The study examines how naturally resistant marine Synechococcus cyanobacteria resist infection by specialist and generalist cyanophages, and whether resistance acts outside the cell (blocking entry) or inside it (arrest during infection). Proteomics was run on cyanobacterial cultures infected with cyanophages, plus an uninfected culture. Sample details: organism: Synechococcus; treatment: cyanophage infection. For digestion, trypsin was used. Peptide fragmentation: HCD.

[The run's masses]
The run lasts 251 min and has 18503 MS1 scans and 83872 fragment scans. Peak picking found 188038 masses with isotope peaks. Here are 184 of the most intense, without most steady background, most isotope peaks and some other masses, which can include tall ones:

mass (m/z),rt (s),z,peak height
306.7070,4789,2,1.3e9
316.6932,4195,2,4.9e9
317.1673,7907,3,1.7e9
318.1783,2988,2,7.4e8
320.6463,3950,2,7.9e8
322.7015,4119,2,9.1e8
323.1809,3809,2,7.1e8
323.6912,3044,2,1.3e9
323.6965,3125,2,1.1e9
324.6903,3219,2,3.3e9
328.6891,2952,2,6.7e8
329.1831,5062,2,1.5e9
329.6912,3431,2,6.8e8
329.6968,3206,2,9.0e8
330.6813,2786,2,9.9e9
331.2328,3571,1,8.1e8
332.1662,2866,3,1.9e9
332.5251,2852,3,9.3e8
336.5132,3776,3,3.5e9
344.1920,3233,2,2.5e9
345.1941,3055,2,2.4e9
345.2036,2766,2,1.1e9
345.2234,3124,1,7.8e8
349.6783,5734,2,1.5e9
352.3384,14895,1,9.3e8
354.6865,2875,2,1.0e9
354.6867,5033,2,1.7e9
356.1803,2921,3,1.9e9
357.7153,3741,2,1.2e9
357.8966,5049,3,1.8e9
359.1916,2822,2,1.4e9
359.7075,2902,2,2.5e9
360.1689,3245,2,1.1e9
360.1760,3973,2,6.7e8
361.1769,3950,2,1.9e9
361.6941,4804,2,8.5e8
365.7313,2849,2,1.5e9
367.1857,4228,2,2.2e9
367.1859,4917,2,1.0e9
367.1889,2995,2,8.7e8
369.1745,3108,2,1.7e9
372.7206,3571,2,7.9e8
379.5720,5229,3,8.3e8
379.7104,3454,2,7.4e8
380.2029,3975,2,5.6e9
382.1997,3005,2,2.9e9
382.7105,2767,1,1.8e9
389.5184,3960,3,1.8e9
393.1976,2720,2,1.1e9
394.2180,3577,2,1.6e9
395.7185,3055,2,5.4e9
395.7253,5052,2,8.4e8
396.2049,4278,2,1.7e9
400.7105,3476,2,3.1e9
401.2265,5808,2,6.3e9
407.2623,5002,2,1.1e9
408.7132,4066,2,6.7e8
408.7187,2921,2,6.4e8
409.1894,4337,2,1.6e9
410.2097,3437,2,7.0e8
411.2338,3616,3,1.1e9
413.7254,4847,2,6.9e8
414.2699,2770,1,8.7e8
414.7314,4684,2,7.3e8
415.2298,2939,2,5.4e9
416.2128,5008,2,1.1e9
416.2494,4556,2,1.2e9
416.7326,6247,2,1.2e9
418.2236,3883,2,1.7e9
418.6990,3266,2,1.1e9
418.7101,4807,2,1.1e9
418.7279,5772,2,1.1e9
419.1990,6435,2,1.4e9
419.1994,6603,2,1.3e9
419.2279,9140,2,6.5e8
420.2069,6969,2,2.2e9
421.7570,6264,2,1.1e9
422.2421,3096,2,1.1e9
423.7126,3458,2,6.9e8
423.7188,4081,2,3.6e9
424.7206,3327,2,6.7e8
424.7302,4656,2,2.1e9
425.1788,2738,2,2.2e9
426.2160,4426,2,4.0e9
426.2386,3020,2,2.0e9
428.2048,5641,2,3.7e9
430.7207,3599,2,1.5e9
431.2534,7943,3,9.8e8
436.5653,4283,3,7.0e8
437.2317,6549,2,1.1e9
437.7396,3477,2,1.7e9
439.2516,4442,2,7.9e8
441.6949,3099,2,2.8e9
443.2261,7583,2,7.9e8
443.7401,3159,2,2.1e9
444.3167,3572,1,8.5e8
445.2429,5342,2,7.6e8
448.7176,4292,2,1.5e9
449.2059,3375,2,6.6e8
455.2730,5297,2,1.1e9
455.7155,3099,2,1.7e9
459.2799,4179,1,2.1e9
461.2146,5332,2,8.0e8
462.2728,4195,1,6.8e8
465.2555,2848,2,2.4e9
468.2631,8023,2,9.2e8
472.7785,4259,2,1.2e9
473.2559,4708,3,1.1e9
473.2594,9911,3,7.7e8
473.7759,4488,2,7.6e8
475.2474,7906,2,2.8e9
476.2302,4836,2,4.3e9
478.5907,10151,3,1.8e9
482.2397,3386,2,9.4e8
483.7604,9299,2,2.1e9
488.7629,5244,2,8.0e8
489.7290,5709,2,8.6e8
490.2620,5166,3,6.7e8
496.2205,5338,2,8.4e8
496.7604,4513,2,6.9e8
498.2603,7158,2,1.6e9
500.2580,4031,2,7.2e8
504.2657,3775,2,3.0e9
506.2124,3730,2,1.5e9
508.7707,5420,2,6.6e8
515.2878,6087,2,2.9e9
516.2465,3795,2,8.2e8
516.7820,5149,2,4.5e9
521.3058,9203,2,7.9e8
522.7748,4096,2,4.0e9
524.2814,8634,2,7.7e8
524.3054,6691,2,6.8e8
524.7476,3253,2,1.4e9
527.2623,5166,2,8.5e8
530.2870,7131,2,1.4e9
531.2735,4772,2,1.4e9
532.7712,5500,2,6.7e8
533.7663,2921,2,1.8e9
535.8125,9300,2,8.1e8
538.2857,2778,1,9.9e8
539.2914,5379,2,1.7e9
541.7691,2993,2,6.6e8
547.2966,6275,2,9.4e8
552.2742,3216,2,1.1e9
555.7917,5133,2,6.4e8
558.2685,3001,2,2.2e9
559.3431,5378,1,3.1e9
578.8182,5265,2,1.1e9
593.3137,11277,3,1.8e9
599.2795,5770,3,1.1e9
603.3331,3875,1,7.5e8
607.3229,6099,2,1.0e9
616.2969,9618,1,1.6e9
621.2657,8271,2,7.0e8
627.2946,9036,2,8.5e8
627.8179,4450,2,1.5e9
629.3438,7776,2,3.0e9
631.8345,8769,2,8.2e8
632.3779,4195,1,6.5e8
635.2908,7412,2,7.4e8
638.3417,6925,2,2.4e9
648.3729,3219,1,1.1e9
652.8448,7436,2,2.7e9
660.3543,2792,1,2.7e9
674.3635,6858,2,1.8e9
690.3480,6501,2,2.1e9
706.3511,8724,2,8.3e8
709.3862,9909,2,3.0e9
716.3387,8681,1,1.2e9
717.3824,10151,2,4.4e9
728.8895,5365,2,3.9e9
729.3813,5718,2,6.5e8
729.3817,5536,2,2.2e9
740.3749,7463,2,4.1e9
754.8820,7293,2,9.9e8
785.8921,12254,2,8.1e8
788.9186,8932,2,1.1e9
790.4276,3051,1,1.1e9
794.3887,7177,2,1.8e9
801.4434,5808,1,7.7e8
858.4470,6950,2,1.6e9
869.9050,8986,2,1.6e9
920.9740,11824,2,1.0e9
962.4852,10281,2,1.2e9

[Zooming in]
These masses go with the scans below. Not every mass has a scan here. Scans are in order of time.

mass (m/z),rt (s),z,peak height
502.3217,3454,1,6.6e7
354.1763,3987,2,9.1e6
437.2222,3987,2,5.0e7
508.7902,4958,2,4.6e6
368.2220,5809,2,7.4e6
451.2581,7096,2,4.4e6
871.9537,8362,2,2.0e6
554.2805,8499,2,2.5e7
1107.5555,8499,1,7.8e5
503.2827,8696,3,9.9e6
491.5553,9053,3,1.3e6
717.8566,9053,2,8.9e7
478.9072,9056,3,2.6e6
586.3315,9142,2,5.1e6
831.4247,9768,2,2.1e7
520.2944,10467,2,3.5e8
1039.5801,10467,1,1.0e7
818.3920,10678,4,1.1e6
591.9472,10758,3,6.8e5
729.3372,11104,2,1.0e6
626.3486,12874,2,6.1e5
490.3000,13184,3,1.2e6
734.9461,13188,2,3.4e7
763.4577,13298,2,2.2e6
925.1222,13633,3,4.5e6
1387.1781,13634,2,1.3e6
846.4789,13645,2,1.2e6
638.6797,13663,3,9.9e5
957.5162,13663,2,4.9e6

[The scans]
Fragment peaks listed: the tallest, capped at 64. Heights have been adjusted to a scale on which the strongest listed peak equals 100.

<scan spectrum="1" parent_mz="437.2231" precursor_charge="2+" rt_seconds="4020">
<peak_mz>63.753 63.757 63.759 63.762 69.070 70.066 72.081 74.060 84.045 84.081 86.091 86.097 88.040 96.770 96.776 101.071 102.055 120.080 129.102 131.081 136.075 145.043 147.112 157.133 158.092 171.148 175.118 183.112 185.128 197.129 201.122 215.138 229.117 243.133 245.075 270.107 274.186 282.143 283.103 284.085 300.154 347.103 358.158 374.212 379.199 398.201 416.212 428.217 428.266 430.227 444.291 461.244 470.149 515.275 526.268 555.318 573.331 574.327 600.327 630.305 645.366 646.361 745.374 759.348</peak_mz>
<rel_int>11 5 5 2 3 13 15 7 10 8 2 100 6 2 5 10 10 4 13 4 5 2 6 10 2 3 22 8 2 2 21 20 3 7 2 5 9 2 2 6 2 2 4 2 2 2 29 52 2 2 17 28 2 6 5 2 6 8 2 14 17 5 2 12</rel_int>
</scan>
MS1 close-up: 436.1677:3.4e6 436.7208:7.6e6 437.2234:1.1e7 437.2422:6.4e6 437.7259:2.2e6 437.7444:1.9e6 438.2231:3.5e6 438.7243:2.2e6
Fragment ions:
175.118,y1 +R
274.186,y2 +V
444.291,y4 +GL
573.331,y5 +E
745.374,y7 +GD
555.318,y5-H2O
283.103,b3-H2O
284.085,b3-NH3
470.149,b5-NH3
101.071,a1
158.092,a2
428.217,parent-H2O++
245.075,int(DE)
282.143,int(EGL-H2O)
300.154,int(EGL)
72.081,imm. V
84.045,imm. E-H2O
86.097,imm. L/I
88.040,imm. D
102.055,imm. E
Likeliest peptide: QGDEGLVR, fairly high, 90%
Apparently also in the isolation window: IEDVPGDK/2 at m/z 436.72, with y1 147.112, b2 243.133, b3 358.158, y4 416.212, y6 630.305, y7 759.348

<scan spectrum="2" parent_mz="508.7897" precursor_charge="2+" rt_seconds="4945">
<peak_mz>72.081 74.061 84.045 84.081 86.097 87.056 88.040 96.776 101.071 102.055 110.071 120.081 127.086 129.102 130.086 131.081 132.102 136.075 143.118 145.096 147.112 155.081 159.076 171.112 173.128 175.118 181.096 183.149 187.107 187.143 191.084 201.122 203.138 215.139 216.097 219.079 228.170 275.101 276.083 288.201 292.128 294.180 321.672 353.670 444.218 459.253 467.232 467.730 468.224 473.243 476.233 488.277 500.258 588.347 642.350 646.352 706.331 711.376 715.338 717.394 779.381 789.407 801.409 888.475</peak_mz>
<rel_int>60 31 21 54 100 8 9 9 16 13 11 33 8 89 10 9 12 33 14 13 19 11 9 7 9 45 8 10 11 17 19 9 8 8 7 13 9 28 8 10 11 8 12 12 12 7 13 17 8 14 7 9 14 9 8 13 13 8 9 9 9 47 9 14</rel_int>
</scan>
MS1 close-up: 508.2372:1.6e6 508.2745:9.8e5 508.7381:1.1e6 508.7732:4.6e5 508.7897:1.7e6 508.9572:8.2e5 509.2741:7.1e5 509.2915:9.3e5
Fragment ions:
147.112,y1 +K
588.347,y5
717.394,y6 +E
459.253,y8++ +SL
187.107,b2 +VS
129.102,y1-H2O
130.086,y1-NH3
72.081,imm. V
84.045,imm. E-H2O
84.081,imm. K-NH3
86.097,imm. L/I
102.055,imm. E
Likeliest peptide: VSLEN(+0.98)GLRK, medium, 65%

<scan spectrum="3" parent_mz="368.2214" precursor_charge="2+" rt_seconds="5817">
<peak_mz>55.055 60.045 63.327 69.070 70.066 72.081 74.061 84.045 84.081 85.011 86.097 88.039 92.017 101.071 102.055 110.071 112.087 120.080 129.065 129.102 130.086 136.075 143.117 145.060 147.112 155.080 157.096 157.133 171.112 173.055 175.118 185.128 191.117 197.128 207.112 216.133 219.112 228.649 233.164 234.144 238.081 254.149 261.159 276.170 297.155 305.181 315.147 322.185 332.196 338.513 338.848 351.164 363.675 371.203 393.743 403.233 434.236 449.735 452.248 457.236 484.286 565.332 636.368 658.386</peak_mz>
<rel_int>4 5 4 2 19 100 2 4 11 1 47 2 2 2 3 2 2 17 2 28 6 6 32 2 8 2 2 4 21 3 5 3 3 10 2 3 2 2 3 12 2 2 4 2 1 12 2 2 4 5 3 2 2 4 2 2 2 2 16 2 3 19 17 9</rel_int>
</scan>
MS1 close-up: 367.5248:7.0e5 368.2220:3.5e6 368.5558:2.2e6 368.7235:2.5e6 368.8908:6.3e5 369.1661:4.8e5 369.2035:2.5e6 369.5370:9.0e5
Fragment ions:
147.112,y1 +K
234.144,y2 +S
305.181,y3 +A
452.248,y4 +F
565.332,y5 +I
636.368,y6 +A
171.112,b2 +VA
129.102,y1-H2O
130.086,y1-NH3
216.133,y2-H2O
434.236,y4-H2O
484.286,b5-H2O
143.117,a2
157.133,int(AI-CO)
185.128,int(AI)
191.117,int(FA-CO)
219.112,int(FA)
233.164,int(IF-CO)
261.159,int(IF)
332.196,int(AIF)
403.233,int(AIFA)
60.045,imm. S
72.081,imm. V
84.081,imm. K-NH3
86.097,imm. L/I
120.080,imm. F
Likeliest peptide: VAIFASK, high, 99%

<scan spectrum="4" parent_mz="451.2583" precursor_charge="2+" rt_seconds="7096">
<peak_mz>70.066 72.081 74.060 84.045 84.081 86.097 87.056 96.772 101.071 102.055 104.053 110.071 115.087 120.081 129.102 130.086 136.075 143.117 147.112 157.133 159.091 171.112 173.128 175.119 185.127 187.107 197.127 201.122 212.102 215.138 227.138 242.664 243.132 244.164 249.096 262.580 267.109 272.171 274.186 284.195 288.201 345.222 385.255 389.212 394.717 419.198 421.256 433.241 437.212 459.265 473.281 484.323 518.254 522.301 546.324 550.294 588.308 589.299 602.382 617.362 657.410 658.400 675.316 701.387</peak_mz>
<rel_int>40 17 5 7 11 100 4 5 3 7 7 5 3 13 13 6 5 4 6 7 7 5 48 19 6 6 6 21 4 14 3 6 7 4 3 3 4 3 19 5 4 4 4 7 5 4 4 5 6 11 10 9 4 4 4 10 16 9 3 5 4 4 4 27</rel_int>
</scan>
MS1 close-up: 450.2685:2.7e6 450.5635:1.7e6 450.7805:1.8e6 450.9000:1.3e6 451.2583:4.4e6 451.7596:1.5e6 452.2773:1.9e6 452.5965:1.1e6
Fragment ions:
175.119,y1 +R
288.201,y2 +L
345.222,y3 +G
459.265,y4 +N
588.308,y5 +E
701.387,y6 +L
201.122,b2 +SL
173.128,a2
84.045,imm. E-H2O
86.097,imm. L/I
87.056,imm. N
102.055,imm. E
Likeliest peptide: SLLENGLR, high, 99%

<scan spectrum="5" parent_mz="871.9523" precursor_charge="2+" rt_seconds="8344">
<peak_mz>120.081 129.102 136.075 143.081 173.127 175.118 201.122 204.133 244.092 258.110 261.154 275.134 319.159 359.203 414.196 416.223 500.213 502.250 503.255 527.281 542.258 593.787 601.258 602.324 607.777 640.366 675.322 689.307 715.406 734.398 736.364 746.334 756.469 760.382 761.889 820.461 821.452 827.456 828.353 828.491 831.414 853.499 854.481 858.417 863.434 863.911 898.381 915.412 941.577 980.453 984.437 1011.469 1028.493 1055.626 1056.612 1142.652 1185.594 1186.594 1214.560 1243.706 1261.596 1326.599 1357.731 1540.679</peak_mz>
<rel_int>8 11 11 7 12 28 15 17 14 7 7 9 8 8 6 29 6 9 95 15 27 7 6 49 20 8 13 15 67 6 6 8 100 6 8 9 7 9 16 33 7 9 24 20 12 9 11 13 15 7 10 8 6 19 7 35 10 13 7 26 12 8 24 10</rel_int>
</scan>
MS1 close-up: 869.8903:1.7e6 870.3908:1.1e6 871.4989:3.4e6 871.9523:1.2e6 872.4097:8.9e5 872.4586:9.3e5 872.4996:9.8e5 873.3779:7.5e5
Fragment ions:
175.118,y1 +R
359.203,y3 +PS
416.223,y4 +G
503.255,y5 +S
602.324,y6 +V
715.406,y7 +L
828.491,y8 +I
941.577,y9 +L
1055.626,y10 +N
1142.652,y11 +S
1243.706,y12 +T
1357.731,y13 +N
143.081,b2 +AA
258.110,b3 +D
500.213,b5 +QN
601.258,b6 +T
915.412,b9 +SNL
1028.493,b10 +I
734.398,y14-H2O++
898.381,b9-NH3
1011.469,b10-NH3
863.434,parent-NH3++
244.092,int(DQ)
Likeliest peptide: AADQNTSNLILVSGPSR, high, 99%

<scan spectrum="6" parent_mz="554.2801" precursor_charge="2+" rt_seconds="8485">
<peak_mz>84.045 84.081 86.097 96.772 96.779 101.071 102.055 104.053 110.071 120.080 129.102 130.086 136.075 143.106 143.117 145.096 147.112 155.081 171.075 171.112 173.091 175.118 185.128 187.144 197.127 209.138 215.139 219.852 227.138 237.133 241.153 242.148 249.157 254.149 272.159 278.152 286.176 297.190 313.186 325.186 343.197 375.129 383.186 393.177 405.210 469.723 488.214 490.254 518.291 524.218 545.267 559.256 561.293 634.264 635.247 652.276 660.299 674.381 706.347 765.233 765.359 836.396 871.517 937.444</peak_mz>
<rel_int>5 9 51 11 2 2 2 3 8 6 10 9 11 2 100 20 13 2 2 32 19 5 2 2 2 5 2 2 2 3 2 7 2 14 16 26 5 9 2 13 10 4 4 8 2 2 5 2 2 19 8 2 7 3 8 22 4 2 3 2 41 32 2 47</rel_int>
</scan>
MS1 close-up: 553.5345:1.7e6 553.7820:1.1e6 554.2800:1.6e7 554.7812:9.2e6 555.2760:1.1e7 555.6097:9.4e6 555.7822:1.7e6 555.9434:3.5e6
Fragment ions:
147.112,y1 +K
278.152,y2 +M
393.177,y3 +D
524.218,y4 +M
652.276,y5 +Q
765.359,y6 +L
383.186,y6++
836.396,y7 +A
937.444,y8 +T
171.112,b2 +GI
272.159,b3 +T
343.197,b4 +A
129.102,y1-H2O
130.086,y1-NH3
634.264,y5-H2O
635.247,y5-NH3
254.149,b3-H2O
325.186,b4-H2O
143.117,a2
545.267,parent-H2O++
145.096,int(TA-CO)
155.081,int(TA-H2O)
173.091,int(TA)
185.128,int(AL)
187.144,int(IT-CO)
197.127,int(IT-H2O)
215.139,int(IT)
242.148,int(LQ)
286.176,int(ITA)
313.186,int(ALQ)
375.129,int(QMD)
488.214,int(LQMD)
84.045,imm. Q-NH3
84.081,imm. K-NH3
86.097,imm. L/I
101.071,imm. Q
104.053,imm. M
Likeliest peptide: GITALQMDMK, high, 99%

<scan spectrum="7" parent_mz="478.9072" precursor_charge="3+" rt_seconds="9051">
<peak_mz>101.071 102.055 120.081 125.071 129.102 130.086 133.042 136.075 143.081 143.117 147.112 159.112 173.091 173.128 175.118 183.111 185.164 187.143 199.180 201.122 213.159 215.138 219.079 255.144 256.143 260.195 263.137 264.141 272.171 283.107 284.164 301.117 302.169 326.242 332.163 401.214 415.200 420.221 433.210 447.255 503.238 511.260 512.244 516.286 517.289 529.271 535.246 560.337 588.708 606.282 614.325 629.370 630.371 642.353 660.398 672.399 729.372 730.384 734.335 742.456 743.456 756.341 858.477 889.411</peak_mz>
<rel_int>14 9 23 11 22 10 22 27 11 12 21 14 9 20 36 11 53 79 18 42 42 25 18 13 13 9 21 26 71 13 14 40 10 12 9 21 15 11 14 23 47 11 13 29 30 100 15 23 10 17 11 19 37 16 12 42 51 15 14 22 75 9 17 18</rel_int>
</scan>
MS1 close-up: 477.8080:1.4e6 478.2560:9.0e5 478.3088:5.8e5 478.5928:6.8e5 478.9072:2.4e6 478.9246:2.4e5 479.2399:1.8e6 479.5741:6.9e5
Fragment ions:
175.118,y1 +R
272.171,y2 +P
401.214,y3 +E
529.271,y4 +Q
642.353,y5 +I
889.411,y7 +C(+57.02)S
215.138,b2 +TL
302.169,b3 +S
433.210,b4 +M
255.144,y2-NH3
511.260,y4-H2O
512.244,y4-NH3
415.200,b4-H2O
187.143,a2
332.163,int(LSM)
101.071,imm. Q
102.055,imm. E
133.042,imm. C(cam)
Likeliest peptide: TLSMIC(+57.02)SIQEPR, high, 99%

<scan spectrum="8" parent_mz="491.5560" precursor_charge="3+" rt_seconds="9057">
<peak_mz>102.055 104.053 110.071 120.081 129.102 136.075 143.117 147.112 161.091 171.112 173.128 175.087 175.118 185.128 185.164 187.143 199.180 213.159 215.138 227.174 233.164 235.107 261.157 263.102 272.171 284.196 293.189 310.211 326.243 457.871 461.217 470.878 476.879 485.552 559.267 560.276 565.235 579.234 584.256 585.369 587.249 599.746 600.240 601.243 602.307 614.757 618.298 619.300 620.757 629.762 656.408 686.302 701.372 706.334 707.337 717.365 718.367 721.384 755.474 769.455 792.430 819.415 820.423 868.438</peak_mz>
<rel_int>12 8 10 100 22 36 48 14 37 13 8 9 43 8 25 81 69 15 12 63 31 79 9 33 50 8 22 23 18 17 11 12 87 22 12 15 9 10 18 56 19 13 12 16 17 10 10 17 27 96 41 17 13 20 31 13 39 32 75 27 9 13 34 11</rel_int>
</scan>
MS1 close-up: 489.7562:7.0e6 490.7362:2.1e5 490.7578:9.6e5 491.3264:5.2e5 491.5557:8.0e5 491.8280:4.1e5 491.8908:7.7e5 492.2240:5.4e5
Fragment ions:
175.118,y1 +R
272.171,y2 +P
629.762,y10++
686.302,y11++ +L
457.871,y11+++
215.138,b2 +TL
620.757,y10-H2O++
187.143,a2
485.552,parent-H2O+++
104.053,imm. M
Likeliest peptide: TLSMIC(+57.02)SIQEPR with a calcium ion in place of two protons (+37.947 Da); the site is not settled, very low, 35%

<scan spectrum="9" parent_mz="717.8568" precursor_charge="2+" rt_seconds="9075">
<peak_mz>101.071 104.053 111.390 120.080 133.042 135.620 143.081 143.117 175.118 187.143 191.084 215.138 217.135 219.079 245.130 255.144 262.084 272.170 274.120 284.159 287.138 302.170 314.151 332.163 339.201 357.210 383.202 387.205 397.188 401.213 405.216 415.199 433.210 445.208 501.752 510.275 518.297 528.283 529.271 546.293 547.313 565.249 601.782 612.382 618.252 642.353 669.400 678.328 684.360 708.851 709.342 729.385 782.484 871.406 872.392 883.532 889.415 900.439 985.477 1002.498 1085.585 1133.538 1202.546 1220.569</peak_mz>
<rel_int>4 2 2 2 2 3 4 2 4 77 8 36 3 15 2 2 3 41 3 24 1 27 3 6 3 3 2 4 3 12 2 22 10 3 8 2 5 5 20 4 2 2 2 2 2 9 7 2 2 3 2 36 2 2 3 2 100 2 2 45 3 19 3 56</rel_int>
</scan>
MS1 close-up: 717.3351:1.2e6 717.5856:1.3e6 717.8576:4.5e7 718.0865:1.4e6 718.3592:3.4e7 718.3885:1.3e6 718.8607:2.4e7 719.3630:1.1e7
The same neutral mass as scan 7, in a different charge state and at about the same time. Shared peaks include that scan's b3, b4, y1, y2, y3, y4, y5 and y7.
Fragment ions:
175.118,y1 +R
272.170,y2 +P
401.213,y3 +E
529.271,y4 +Q
642.353,y5 +I
729.385,y6 +S
889.415,y7 +C(+57.02)
445.208,y7++
1002.498,y8 +I
501.752,y8++
1133.538,y9 +M
1220.569,y10 +S
215.138,b2 +TL
302.170,b3 +S
433.210,b4 +M
546.293,b5 +I
255.144,y2-NH3
383.202,y3-H2O
871.406,y7-H2O
872.392,y7-NH3
985.477,y8-NH3
601.782,y10-H2O++
284.159,b3-H2O
415.199,b4-H2O
528.283,b5-H2O
187.143,a2
405.216,a4
518.297,a5
708.851,parent-H2O++
709.342,parent-NH3++
191.084,int(SM-CO)
217.135,int(MI-CO)
219.079,int(SM)
245.130,int(MI)
274.120,int(IC(+57.02))
314.151,int(LSM-H2O)
332.163,int(LSM)
101.071,imm. Q
104.053,imm. M
133.042,imm. C(cam)
Likeliest peptide: TLSMIC(+57.02)SIQEPR, high, 99%

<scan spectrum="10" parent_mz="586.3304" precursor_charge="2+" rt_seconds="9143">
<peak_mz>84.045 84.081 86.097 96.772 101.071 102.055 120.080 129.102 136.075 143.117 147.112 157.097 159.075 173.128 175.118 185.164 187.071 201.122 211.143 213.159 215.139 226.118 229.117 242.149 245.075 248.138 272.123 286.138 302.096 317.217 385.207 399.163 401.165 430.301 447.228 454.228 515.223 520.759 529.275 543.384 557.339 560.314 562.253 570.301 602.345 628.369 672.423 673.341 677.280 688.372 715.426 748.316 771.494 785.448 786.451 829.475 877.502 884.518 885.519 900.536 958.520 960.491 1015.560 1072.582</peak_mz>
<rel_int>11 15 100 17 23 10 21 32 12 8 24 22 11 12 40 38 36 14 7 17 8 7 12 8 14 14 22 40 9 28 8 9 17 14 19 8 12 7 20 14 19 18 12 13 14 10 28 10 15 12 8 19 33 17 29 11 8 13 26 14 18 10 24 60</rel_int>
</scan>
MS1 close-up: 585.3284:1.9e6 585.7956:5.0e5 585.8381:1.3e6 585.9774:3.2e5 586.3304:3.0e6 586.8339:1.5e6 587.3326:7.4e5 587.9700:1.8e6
Fragment ions:
147.112,y1 +K
602.345,y6
715.426,y7 +L
1072.582,y10 +LEN(+0.98)
213.159,b2 +VL
570.301,b5 +EN(+0.98)L
129.102,y1-H2O
201.122,y2-NH3
185.164,a2
272.123,int(GVD)
286.138,int(N(+0.98)LG)
385.207,int(N(+0.98)LGV)
84.045,imm. E-H2O
84.081,imm. K-NH3
86.097,imm. L/I
102.055,imm. E
Likeliest peptide: VLEN(+0.98)LGVDLAK, very low, 25%; alternatively VLENLGVDLAK as its M+1 isotope, very low, 15%

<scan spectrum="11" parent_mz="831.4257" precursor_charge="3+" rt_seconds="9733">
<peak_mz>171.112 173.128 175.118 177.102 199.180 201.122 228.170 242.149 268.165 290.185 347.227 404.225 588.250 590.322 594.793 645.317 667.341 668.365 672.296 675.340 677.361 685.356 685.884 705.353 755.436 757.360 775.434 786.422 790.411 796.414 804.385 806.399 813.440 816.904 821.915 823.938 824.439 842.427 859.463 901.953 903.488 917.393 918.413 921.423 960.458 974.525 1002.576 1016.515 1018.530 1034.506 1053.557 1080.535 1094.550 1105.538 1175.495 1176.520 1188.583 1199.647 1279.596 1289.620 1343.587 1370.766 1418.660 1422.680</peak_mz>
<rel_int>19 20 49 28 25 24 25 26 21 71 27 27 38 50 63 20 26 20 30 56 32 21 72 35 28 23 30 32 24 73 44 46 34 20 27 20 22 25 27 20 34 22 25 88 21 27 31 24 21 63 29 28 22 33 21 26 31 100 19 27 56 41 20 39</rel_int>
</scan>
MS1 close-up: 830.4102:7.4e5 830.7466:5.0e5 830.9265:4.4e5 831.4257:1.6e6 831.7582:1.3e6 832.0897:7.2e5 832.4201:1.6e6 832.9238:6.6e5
Fragment ions:
347.227,y3 +TVK
590.322,y6 +AGD
775.434,y7 +K(+57.02)
1002.576,y9 +NI
1370.766,y13
685.884,y13++
823.938,y15++ +FE
859.463,y16++ +A
1053.557,y20++
171.112,b2 +LG
228.170,y2-H2O
677.361,y13-NH3++
757.360,b8-H2O
824.439,y15++ isotope
Likeliest peptide: LGTDAGM(+15.99)LAFEPATVNIK(+57.02)AGDTVK, low, 40%

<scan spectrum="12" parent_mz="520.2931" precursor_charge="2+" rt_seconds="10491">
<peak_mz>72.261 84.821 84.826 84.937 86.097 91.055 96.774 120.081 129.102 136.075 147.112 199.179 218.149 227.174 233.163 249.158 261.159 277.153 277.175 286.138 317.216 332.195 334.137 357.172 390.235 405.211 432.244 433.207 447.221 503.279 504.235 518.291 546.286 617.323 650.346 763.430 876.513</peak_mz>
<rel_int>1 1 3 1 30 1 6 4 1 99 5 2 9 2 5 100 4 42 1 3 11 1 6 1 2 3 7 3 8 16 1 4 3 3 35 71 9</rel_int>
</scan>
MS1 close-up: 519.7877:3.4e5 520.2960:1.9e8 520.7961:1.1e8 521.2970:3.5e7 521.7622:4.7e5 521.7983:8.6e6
Fragment ions:
147.112,y1 +K
218.149,y2 +A
317.216,y3 +V
432.244,y4 +D
503.279,y5 +A
650.346,y6 +F
763.430,y7 +L
876.513,y8 +L
277.153,b2 +YL
390.235,b3 +L
129.102,y1-H2O
249.158,a2
199.179,int(LL-CO)
227.174,int(LL)
233.163,int(LF-CO)
261.159,int(LF)
286.138,int(ADV)
332.195,int(LFA)
334.137,int(FAD)
357.172,int(ADVA)
433.207,int(FADV)
447.221,int(LFAD)
86.097,imm. L/I
120.081,imm. F
136.075,imm. Y
Likeliest peptide: YLLFADVAK, high, 99%

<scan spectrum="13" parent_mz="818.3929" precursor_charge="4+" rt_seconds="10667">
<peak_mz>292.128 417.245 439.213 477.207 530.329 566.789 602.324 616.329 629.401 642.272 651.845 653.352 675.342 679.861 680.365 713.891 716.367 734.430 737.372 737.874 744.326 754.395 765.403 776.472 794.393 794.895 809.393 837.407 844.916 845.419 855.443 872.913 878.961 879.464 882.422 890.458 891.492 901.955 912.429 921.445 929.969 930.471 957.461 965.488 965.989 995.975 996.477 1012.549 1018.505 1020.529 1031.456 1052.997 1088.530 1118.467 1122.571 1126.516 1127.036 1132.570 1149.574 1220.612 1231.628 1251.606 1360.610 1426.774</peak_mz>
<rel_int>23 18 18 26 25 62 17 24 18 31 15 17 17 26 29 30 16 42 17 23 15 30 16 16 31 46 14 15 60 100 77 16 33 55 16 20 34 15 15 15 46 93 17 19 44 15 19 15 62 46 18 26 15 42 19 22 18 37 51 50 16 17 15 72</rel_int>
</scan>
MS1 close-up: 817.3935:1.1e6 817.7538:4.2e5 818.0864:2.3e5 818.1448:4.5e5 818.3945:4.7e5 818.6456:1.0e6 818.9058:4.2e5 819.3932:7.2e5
Fragment ions:
439.213,y3 +YEK
653.352,y5 +TI
754.395,y6 +T
855.443,y7 +T
1018.505,y8 +Y
642.272,b7
995.975,b19++
1052.997,b20++ +N
737.372,y6-NH3
844.916,y14-H2O++
872.913,b17-H2O++
845.419,y14-H2O++ isotope
996.477,b19++ isotope
Likeliest peptide: EDAGPTAHPVKPAEYQAIDNFYTTTIYEK as its M+1 isotope, medium, 80%

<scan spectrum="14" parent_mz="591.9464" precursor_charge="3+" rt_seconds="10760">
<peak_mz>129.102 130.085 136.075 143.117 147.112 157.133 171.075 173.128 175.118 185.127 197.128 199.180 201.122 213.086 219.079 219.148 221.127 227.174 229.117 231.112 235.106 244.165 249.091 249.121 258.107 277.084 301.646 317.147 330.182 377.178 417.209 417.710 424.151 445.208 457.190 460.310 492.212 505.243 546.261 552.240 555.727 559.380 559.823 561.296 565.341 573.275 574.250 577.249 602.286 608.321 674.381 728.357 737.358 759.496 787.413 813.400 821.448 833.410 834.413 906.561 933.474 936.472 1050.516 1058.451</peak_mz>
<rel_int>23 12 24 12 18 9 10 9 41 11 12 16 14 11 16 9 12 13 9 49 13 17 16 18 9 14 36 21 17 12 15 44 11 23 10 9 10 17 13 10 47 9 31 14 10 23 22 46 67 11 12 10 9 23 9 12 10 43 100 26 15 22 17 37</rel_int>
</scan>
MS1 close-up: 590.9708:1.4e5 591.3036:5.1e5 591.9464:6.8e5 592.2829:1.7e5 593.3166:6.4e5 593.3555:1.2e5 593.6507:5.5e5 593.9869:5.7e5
Fragment ions:
175.118,y1 +R
377.178,y3 +SD
505.243,y4 +Q
602.286,y5 +P
301.646,y5++
1058.451,b9
219.079,a2
Likeliest peptide: DMFLHGLEDLPQSDR as its M+1 isotope, medium, 65%

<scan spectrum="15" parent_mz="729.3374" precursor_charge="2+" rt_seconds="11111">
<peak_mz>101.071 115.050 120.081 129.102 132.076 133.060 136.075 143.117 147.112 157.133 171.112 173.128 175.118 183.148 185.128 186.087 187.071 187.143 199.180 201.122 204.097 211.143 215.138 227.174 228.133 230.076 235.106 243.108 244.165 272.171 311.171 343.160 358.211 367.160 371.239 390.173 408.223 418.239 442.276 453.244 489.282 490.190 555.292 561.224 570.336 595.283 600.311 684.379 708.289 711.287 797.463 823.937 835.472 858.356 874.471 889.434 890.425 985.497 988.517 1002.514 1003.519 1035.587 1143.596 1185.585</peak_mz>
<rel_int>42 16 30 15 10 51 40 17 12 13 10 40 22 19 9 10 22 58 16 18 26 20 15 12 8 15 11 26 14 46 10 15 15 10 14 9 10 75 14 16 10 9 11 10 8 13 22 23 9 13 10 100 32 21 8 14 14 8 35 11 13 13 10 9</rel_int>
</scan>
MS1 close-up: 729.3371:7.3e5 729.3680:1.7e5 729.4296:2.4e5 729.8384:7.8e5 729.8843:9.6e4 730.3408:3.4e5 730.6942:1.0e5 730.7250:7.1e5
Fragment ions:
133.060,y1 +N
204.097,y2 +A
367.160,y3 +Y
711.287,y7
858.356,y8 +F
115.050,b2 +GG
243.108,b3 +Q
453.244,b5 +PL
600.311,b6 +F
186.087,y2-H2O
187.071,y2-NH3
358.211,int(PLF)
101.071,imm. Q
120.081,imm. F
136.075,imm. Y
Likeliest peptide: GGQPLFFGEGTYAN, high, 99%

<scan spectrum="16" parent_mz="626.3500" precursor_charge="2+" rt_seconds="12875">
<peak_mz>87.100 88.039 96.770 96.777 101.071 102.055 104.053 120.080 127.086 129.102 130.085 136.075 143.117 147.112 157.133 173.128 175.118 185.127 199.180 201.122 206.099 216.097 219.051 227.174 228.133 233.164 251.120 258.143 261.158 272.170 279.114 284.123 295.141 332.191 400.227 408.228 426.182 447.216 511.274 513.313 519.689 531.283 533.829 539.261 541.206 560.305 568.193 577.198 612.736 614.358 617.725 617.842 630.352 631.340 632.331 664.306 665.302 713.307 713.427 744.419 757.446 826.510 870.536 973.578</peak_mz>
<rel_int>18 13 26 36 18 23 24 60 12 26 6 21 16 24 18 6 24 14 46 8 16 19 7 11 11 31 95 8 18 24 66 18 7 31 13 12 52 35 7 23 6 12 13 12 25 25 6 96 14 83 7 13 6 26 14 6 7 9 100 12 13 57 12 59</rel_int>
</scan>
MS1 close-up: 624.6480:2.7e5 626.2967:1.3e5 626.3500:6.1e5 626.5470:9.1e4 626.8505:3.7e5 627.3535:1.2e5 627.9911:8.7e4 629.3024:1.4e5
Fragment ions:
175.118,y1 +R
272.170,y2 +P
400.227,y3 +Q
513.313,y4 +L
614.358,y5 +T
713.427,y6 +V
826.510,y7 +L
973.578,y8 +F
279.114,b2 +MF
426.182,b3 +F
539.261,b4 +L
251.120,a2
511.274,a4
173.128,int(VT-CO)
201.122,int(VT)
233.164,int(FL-CO)
261.158,int(FL)
295.141,int(FF)
408.228,int(FFL)
101.071,imm. Q
104.053,imm. M
120.080,imm. F
Likeliest peptide: MFFLVTLQPR, high, 99%

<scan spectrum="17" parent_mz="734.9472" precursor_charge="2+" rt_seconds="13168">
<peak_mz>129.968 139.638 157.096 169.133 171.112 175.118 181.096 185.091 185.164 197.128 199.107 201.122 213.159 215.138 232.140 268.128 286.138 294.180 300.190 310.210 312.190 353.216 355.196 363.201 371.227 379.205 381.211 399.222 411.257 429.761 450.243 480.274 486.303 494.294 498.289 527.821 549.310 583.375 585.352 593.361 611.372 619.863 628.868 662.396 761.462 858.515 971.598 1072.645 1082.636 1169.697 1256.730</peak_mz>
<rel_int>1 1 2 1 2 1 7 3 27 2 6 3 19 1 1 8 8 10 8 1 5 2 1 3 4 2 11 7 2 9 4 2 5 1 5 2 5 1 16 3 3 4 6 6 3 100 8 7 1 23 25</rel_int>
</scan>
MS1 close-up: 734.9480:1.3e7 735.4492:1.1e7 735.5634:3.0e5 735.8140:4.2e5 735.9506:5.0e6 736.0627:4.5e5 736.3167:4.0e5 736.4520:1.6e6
Fragment ions:
175.118,y1 +R
232.140,y2 +G
379.205,y3 +F
450.243,y4 +A
549.310,y5 +V
662.396,y6 +I
761.462,y7 +V
858.515,y8 +P
429.761,y8++
971.598,y9 +L
486.303,y9++
1072.645,y10 +T
1169.697,y11 +P
585.352,y11++
1256.730,y12 +S
628.868,y12++
213.159,b2 +VI
300.190,b3 +S
498.289,b5 +PT
611.372,b6 +L
527.821,y10-H2O++
619.863,y12-H2O++
480.274,b5-H2O
593.361,b6-H2O
185.164,a2
583.375,a6
157.096,int(SP-CO)
169.133,int(PV-CO)
171.112,int(VA)
181.096,int(PT-H2O)
185.091,int(SP)
197.128,int(PV)
199.107,int(PT)
201.122,int(IS)
215.138,int(TL)
268.128,int(SPT-H2O)
286.138,int(SPT)
294.180,int(PTL-H2O)
310.210,int(LPV)
312.190,int(PTL)
399.222,int(ISPT)
411.257,int(TLPV)
Likeliest peptide: VISPTLPVIVAFGR, high, 99%

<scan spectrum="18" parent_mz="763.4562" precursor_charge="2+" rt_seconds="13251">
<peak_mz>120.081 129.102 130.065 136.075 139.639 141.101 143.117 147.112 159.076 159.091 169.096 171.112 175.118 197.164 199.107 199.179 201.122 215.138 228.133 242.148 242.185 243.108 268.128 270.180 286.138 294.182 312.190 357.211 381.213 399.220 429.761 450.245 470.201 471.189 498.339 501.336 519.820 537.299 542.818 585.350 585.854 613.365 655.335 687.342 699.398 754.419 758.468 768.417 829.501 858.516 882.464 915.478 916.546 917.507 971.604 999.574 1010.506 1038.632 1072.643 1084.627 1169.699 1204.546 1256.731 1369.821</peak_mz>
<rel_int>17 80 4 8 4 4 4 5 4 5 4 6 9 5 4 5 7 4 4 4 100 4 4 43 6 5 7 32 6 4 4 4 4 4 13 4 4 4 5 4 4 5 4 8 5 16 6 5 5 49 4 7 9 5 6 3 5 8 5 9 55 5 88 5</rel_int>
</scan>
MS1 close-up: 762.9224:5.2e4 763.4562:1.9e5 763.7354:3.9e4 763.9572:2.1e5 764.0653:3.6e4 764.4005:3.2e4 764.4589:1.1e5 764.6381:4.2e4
Relative to scan 17, this peptide measures about 57.02 Da heavier. Shared peaks include that scan's y4, y8, y8++, y9, y10, y11, y11++ and y12. Moved by the same mass: scan 17's b2 to 270.180, b3 to 357.211.
Fragment ions:
175.118,y1 +R
450.245,y4 +AFG
858.516,y8
429.761,y8++
971.604,y9 +L
1072.643,y10 +T
1169.699,y11 +P
585.350,y11++
1256.731,y12 +S
1369.821,y13 +I
270.180,b2 +(+57.02)-VI
357.211,b3 +S
537.299,b5-H2O
129.102,a1
242.185,a2
143.117,int(VA-CO)
171.112,int(VA)
199.107,int(PT)
201.122,int(IS)
215.138,int(TL)
268.128,int(SPT-H2O)
286.138,int(SPT)
294.182,int(PTL-H2O)
312.190,int(PTL)
399.220,int(ISPT)
120.081,imm. F
585.854,y11++ isotope
Likeliest peptide: (+57.02)-VISPTLPVIVAFGR, medium, 80%

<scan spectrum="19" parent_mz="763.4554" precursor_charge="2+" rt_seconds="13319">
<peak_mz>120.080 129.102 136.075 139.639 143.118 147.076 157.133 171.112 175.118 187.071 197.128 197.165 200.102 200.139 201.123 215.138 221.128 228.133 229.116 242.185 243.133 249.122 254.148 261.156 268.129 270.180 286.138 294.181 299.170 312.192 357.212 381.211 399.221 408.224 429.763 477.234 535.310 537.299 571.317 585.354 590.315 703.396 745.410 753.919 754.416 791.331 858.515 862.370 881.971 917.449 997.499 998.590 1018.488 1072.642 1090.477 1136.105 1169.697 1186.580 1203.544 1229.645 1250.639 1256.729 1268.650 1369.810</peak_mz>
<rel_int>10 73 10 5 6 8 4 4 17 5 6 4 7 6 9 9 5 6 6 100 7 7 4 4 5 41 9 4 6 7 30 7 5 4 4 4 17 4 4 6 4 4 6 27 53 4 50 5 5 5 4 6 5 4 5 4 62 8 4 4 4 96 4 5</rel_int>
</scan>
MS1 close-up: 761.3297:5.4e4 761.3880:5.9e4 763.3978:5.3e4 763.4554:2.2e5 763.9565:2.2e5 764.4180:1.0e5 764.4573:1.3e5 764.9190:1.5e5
Fragment ions:
175.118,y1 +R
858.515,y8
429.763,y8++
1072.642,y10 +TL
1169.697,y11 +P
585.354,y11++
1256.729,y12 +S
1369.810,y13 +I
270.180,b2 +(+57.02)-VI
357.212,b3 +S
537.299,b5-H2O
129.102,a1
242.185,a2
143.118,int(VA-CO)
171.112,int(VA)
197.128,int(PV)
201.123,int(IS)
215.138,int(TL)
268.129,int(SPT-H2O)
286.138,int(SPT)
294.181,int(PTL-H2O)
312.192,int(PTL)
399.221,int(ISPT)
120.080,imm. F
Likeliest peptide: (+57.02)-VISPTLPVIVAFGR, very low, 35%

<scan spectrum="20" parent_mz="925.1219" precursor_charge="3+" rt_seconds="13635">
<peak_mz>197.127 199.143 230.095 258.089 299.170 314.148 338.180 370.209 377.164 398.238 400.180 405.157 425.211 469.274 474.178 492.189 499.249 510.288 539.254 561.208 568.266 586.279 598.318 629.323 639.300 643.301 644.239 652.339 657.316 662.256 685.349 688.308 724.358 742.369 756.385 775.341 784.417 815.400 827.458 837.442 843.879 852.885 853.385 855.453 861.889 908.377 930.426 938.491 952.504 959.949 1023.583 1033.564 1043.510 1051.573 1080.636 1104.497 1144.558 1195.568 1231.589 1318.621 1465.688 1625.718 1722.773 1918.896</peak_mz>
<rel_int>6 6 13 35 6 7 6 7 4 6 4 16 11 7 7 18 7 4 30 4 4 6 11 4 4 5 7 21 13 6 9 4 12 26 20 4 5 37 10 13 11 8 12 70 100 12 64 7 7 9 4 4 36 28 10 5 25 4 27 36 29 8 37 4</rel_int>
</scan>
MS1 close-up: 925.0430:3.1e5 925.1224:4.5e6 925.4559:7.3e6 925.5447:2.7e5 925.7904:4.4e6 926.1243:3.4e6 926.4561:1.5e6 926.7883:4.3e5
Fragment ions:
338.180,y2 +YR
425.211,y3 +S
539.254,y4 +N
652.339,y5 +I
815.400,y6 +Y
930.426,y7 +D
1043.510,y8 +L
1144.558,y9 +T
1231.589,y10 +S
1318.621,y11 +S
1465.688,y12 +F
1625.718,y13 +C(+57.02)
1722.773,y14 +P
861.889,y14++
1918.896,y16 +PV
959.949,y16++
199.143,b2 +VV
398.238,b5 +AGA
469.274,b6 +A
598.318,b7 +E
685.349,b8 +S
742.369,b9 +G
855.453,b10 +I
952.504,b11 +P
1051.573,b12 +V
852.885,y14-H2O++
724.358,b9-H2O
837.442,b10-H2O
1033.564,b12-H2O
827.458,a10
1023.583,a12
197.127,int(PV)
230.095,int(PC(+57.02)-CO)
258.089,int(PC(+57.02))
299.170,int(VAGA)
405.157,int(PC(+57.02)F)
492.189,int(PC(+57.02)FS)
688.308,int(PVPC(+57.02)FS)
853.385,y14-H2O++ isotope
Likeliest peptide: VVAGAAESGIPVPC(+57.02)FSSTLDYINSYR, high, 99%

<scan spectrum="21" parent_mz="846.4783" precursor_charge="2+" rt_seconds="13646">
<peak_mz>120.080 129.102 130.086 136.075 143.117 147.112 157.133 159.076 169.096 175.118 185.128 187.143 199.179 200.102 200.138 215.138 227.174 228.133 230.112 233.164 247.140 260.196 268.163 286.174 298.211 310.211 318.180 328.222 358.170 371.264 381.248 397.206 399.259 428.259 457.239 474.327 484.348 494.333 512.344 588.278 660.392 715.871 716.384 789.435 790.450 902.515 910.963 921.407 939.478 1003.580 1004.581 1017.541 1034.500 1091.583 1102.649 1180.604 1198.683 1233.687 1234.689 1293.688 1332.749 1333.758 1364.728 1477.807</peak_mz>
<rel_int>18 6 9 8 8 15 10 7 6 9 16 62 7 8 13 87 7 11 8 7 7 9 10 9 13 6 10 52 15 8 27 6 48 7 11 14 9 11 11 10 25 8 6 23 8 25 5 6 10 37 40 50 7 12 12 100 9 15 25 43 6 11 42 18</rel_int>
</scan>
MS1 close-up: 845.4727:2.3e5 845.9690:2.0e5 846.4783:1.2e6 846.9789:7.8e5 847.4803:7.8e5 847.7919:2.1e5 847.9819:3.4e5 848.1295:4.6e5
Fragment ions:
147.112,y1 +K
260.196,y2 +I
474.327,y4 +TL
660.392,y6 +GE
789.435,y7 +E
902.515,y8 +L
1017.541,y9 +D
1180.604,y10 +Y
1293.688,y11 +L
1364.728,y12 +A
1477.807,y13 +L
215.138,b2 +TL
328.222,b3 +L
399.259,b4 +A
512.344,b5 +L
129.102,y1-H2O
130.086,y1-NH3
310.211,b3-H2O
381.248,b4-H2O
494.333,b5-H2O
187.143,a2
371.264,a4
484.348,a5
157.133,int(LA-CO)
185.128,int(LA)
199.179,int(LL-CO)
227.174,int(LL)
298.211,int(LLA)
136.075,imm. Y
Likeliest peptide: TLLALYDLEGETLIK, high, 99%

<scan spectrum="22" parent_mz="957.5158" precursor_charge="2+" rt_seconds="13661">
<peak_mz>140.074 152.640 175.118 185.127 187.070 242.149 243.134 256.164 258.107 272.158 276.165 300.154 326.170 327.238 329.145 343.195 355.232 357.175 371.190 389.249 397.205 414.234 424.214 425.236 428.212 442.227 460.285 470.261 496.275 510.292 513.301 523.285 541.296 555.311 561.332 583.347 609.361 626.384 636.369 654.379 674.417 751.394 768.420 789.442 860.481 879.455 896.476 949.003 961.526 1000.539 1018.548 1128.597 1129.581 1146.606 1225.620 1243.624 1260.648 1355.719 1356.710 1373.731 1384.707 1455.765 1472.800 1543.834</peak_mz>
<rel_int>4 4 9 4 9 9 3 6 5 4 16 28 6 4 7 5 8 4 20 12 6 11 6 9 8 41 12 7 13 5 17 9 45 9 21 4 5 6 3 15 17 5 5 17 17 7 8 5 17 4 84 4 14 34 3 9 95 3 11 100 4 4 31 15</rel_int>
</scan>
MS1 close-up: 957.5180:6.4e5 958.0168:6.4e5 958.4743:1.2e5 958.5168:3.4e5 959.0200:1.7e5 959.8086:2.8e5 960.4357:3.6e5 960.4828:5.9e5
Fragment ions:
175.118,y1 +R
276.165,y2 +T
389.249,y3 +L
460.285,y4 +A
561.332,y5 +T
674.417,y6 +I
789.442,y7 +D
860.481,y8 +A
961.526,y9 +T
1018.548,y10 +G
1146.606,y11 +Q
1260.648,y12 +N
1373.731,y13 +L
1472.800,y14 +V
1543.834,y15 +A
187.070,b2 +GE
300.154,b3 +L
371.190,b4 +A
442.227,b5 +A
541.296,b6 +V
654.379,b7 +L
768.420,b8 +N
896.476,b9 +Q
1000.539,y10-H2O
1128.597,y11-H2O
1129.581,y11-NH3
1243.624,y12-NH3
1355.719,y13-H2O
1356.710,y13-NH3
1455.765,y14-NH3
424.214,b5-H2O
523.285,b6-H2O
636.369,b7-H2O
751.394,b8-NH3
879.455,b9-NH3
272.158,a3
343.195,a4
414.234,a5
513.301,a6
626.384,a7
949.003,parent-NH3++
185.127,int(LA)
242.149,int(AAV)
243.134,int(EL)
256.164,int(LAA)
355.232,int(LAAV)
Likeliest peptide: GELAAVLNQGTADITALTR, high, 99%

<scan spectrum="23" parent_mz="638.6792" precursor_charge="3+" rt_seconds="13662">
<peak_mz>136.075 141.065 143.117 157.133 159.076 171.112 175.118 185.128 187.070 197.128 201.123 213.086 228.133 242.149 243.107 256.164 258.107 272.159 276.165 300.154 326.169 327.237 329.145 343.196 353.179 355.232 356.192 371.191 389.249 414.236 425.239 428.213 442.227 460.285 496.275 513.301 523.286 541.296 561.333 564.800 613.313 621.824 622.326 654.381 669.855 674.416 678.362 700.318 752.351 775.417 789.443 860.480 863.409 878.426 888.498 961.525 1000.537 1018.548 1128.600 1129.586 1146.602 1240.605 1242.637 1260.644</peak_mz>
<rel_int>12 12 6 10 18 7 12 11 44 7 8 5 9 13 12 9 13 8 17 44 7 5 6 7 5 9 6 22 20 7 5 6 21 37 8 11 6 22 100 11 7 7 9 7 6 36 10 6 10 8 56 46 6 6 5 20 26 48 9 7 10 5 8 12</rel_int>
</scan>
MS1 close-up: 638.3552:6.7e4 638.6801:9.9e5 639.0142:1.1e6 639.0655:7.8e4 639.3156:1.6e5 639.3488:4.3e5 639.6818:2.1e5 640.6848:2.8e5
The same neutral mass as scan 22, at another charge and at about the same time. Shared peaks include scan 22's y5, y6, y7, y8, y9, y10, y11 and y12.
Fragment ions:
175.118,y1 +R
276.165,y2 +T
389.249,y3 +L
460.285,y4 +A
561.333,y5 +T
674.416,y6 +I
789.443,y7 +D
860.480,y8 +A
961.525,y9 +T
1018.548,y10 +G
1146.602,y11 +Q
1260.644,y12 +N
187.070,b2 +GE
300.154,b3 +L
371.191,b4 +A
442.227,b5 +A
541.296,b6 +V
654.381,b7 +L
1240.605,b13
1000.537,y10-H2O
1128.600,y11-H2O
1129.586,y11-NH3
564.800,y11-H2O++
1242.637,y12-H2O
621.824,y12-H2O++
678.362,y13-H2O++
353.179,b4-H2O
523.286,b6-H2O
159.076,a2
272.159,a3
343.196,a4
414.236,a5
513.301,a6
143.117,int(AV-CO)
157.133,int(LA-CO)
171.112,int(AV)
185.128,int(LA)
228.133,int(LN)
242.149,int(AAV)
243.107,int(NQ)
256.164,int(LAA)
355.232,int(LAAV)
356.192,int(LNQ)
622.326,y12-H2O++ isotope
Likeliest peptide: GELAAVLNQGTADITALTR, high, 99%

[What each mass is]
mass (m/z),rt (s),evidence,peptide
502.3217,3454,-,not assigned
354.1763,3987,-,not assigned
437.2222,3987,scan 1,QGDEGLVR
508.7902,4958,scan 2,VSLEN(+0.98)GLRK (uncertain)
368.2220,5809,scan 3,VAIFASK
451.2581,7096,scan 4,SLLENGLR
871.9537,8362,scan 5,AADQNTSNLILVSGPSR
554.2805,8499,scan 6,GITALQMDMK
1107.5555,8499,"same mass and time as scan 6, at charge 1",GITALQMDMK
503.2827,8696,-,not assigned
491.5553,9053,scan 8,"TLSMIC(+57.02)SIQEPR, carrying a calcium ion in place of two protons (+37.947 Da) at an undetermined site (only a guess)"
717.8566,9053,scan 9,TLSMIC(+57.02)SIQEPR
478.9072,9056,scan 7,TLSMIC(+57.02)SIQEPR
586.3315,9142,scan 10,VLEN(+0.98)LGVDLAK (only a guess)
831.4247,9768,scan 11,LGTDAGM(+15.99)LAFEPATVNIK(+57.02)AGDTVK (only a guess)
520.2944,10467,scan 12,YLLFADVAK
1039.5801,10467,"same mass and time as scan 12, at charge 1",YLLFADVAK
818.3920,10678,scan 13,EDAGPTAHPVKPAEYQAIDNFYTTTIYEK as its M+1 isotope (uncertain)
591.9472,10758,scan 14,DMFLHGLEDLPQSDR as its M+1 isotope (uncertain)
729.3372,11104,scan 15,GGQPLFFGEGTYAN
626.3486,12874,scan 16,MFFLVTLQPR
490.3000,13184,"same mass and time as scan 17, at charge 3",VISPTLPVIVAFGR
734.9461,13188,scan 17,VISPTLPVIVAFGR
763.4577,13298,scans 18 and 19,(+57.02)-VISPTLPVIVAFGR (uncertain)
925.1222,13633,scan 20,VVAGAAESGIPVPC(+57.02)FSSTLDYINSYR
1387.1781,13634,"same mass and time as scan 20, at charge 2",VVAGAAESGIPVPC(+57.02)FSSTLDYINSYR
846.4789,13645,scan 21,TLLALYDLEGETLIK
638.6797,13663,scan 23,GELAAVLNQGTADITALTR
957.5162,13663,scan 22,GELAAVLNQGTADITALTR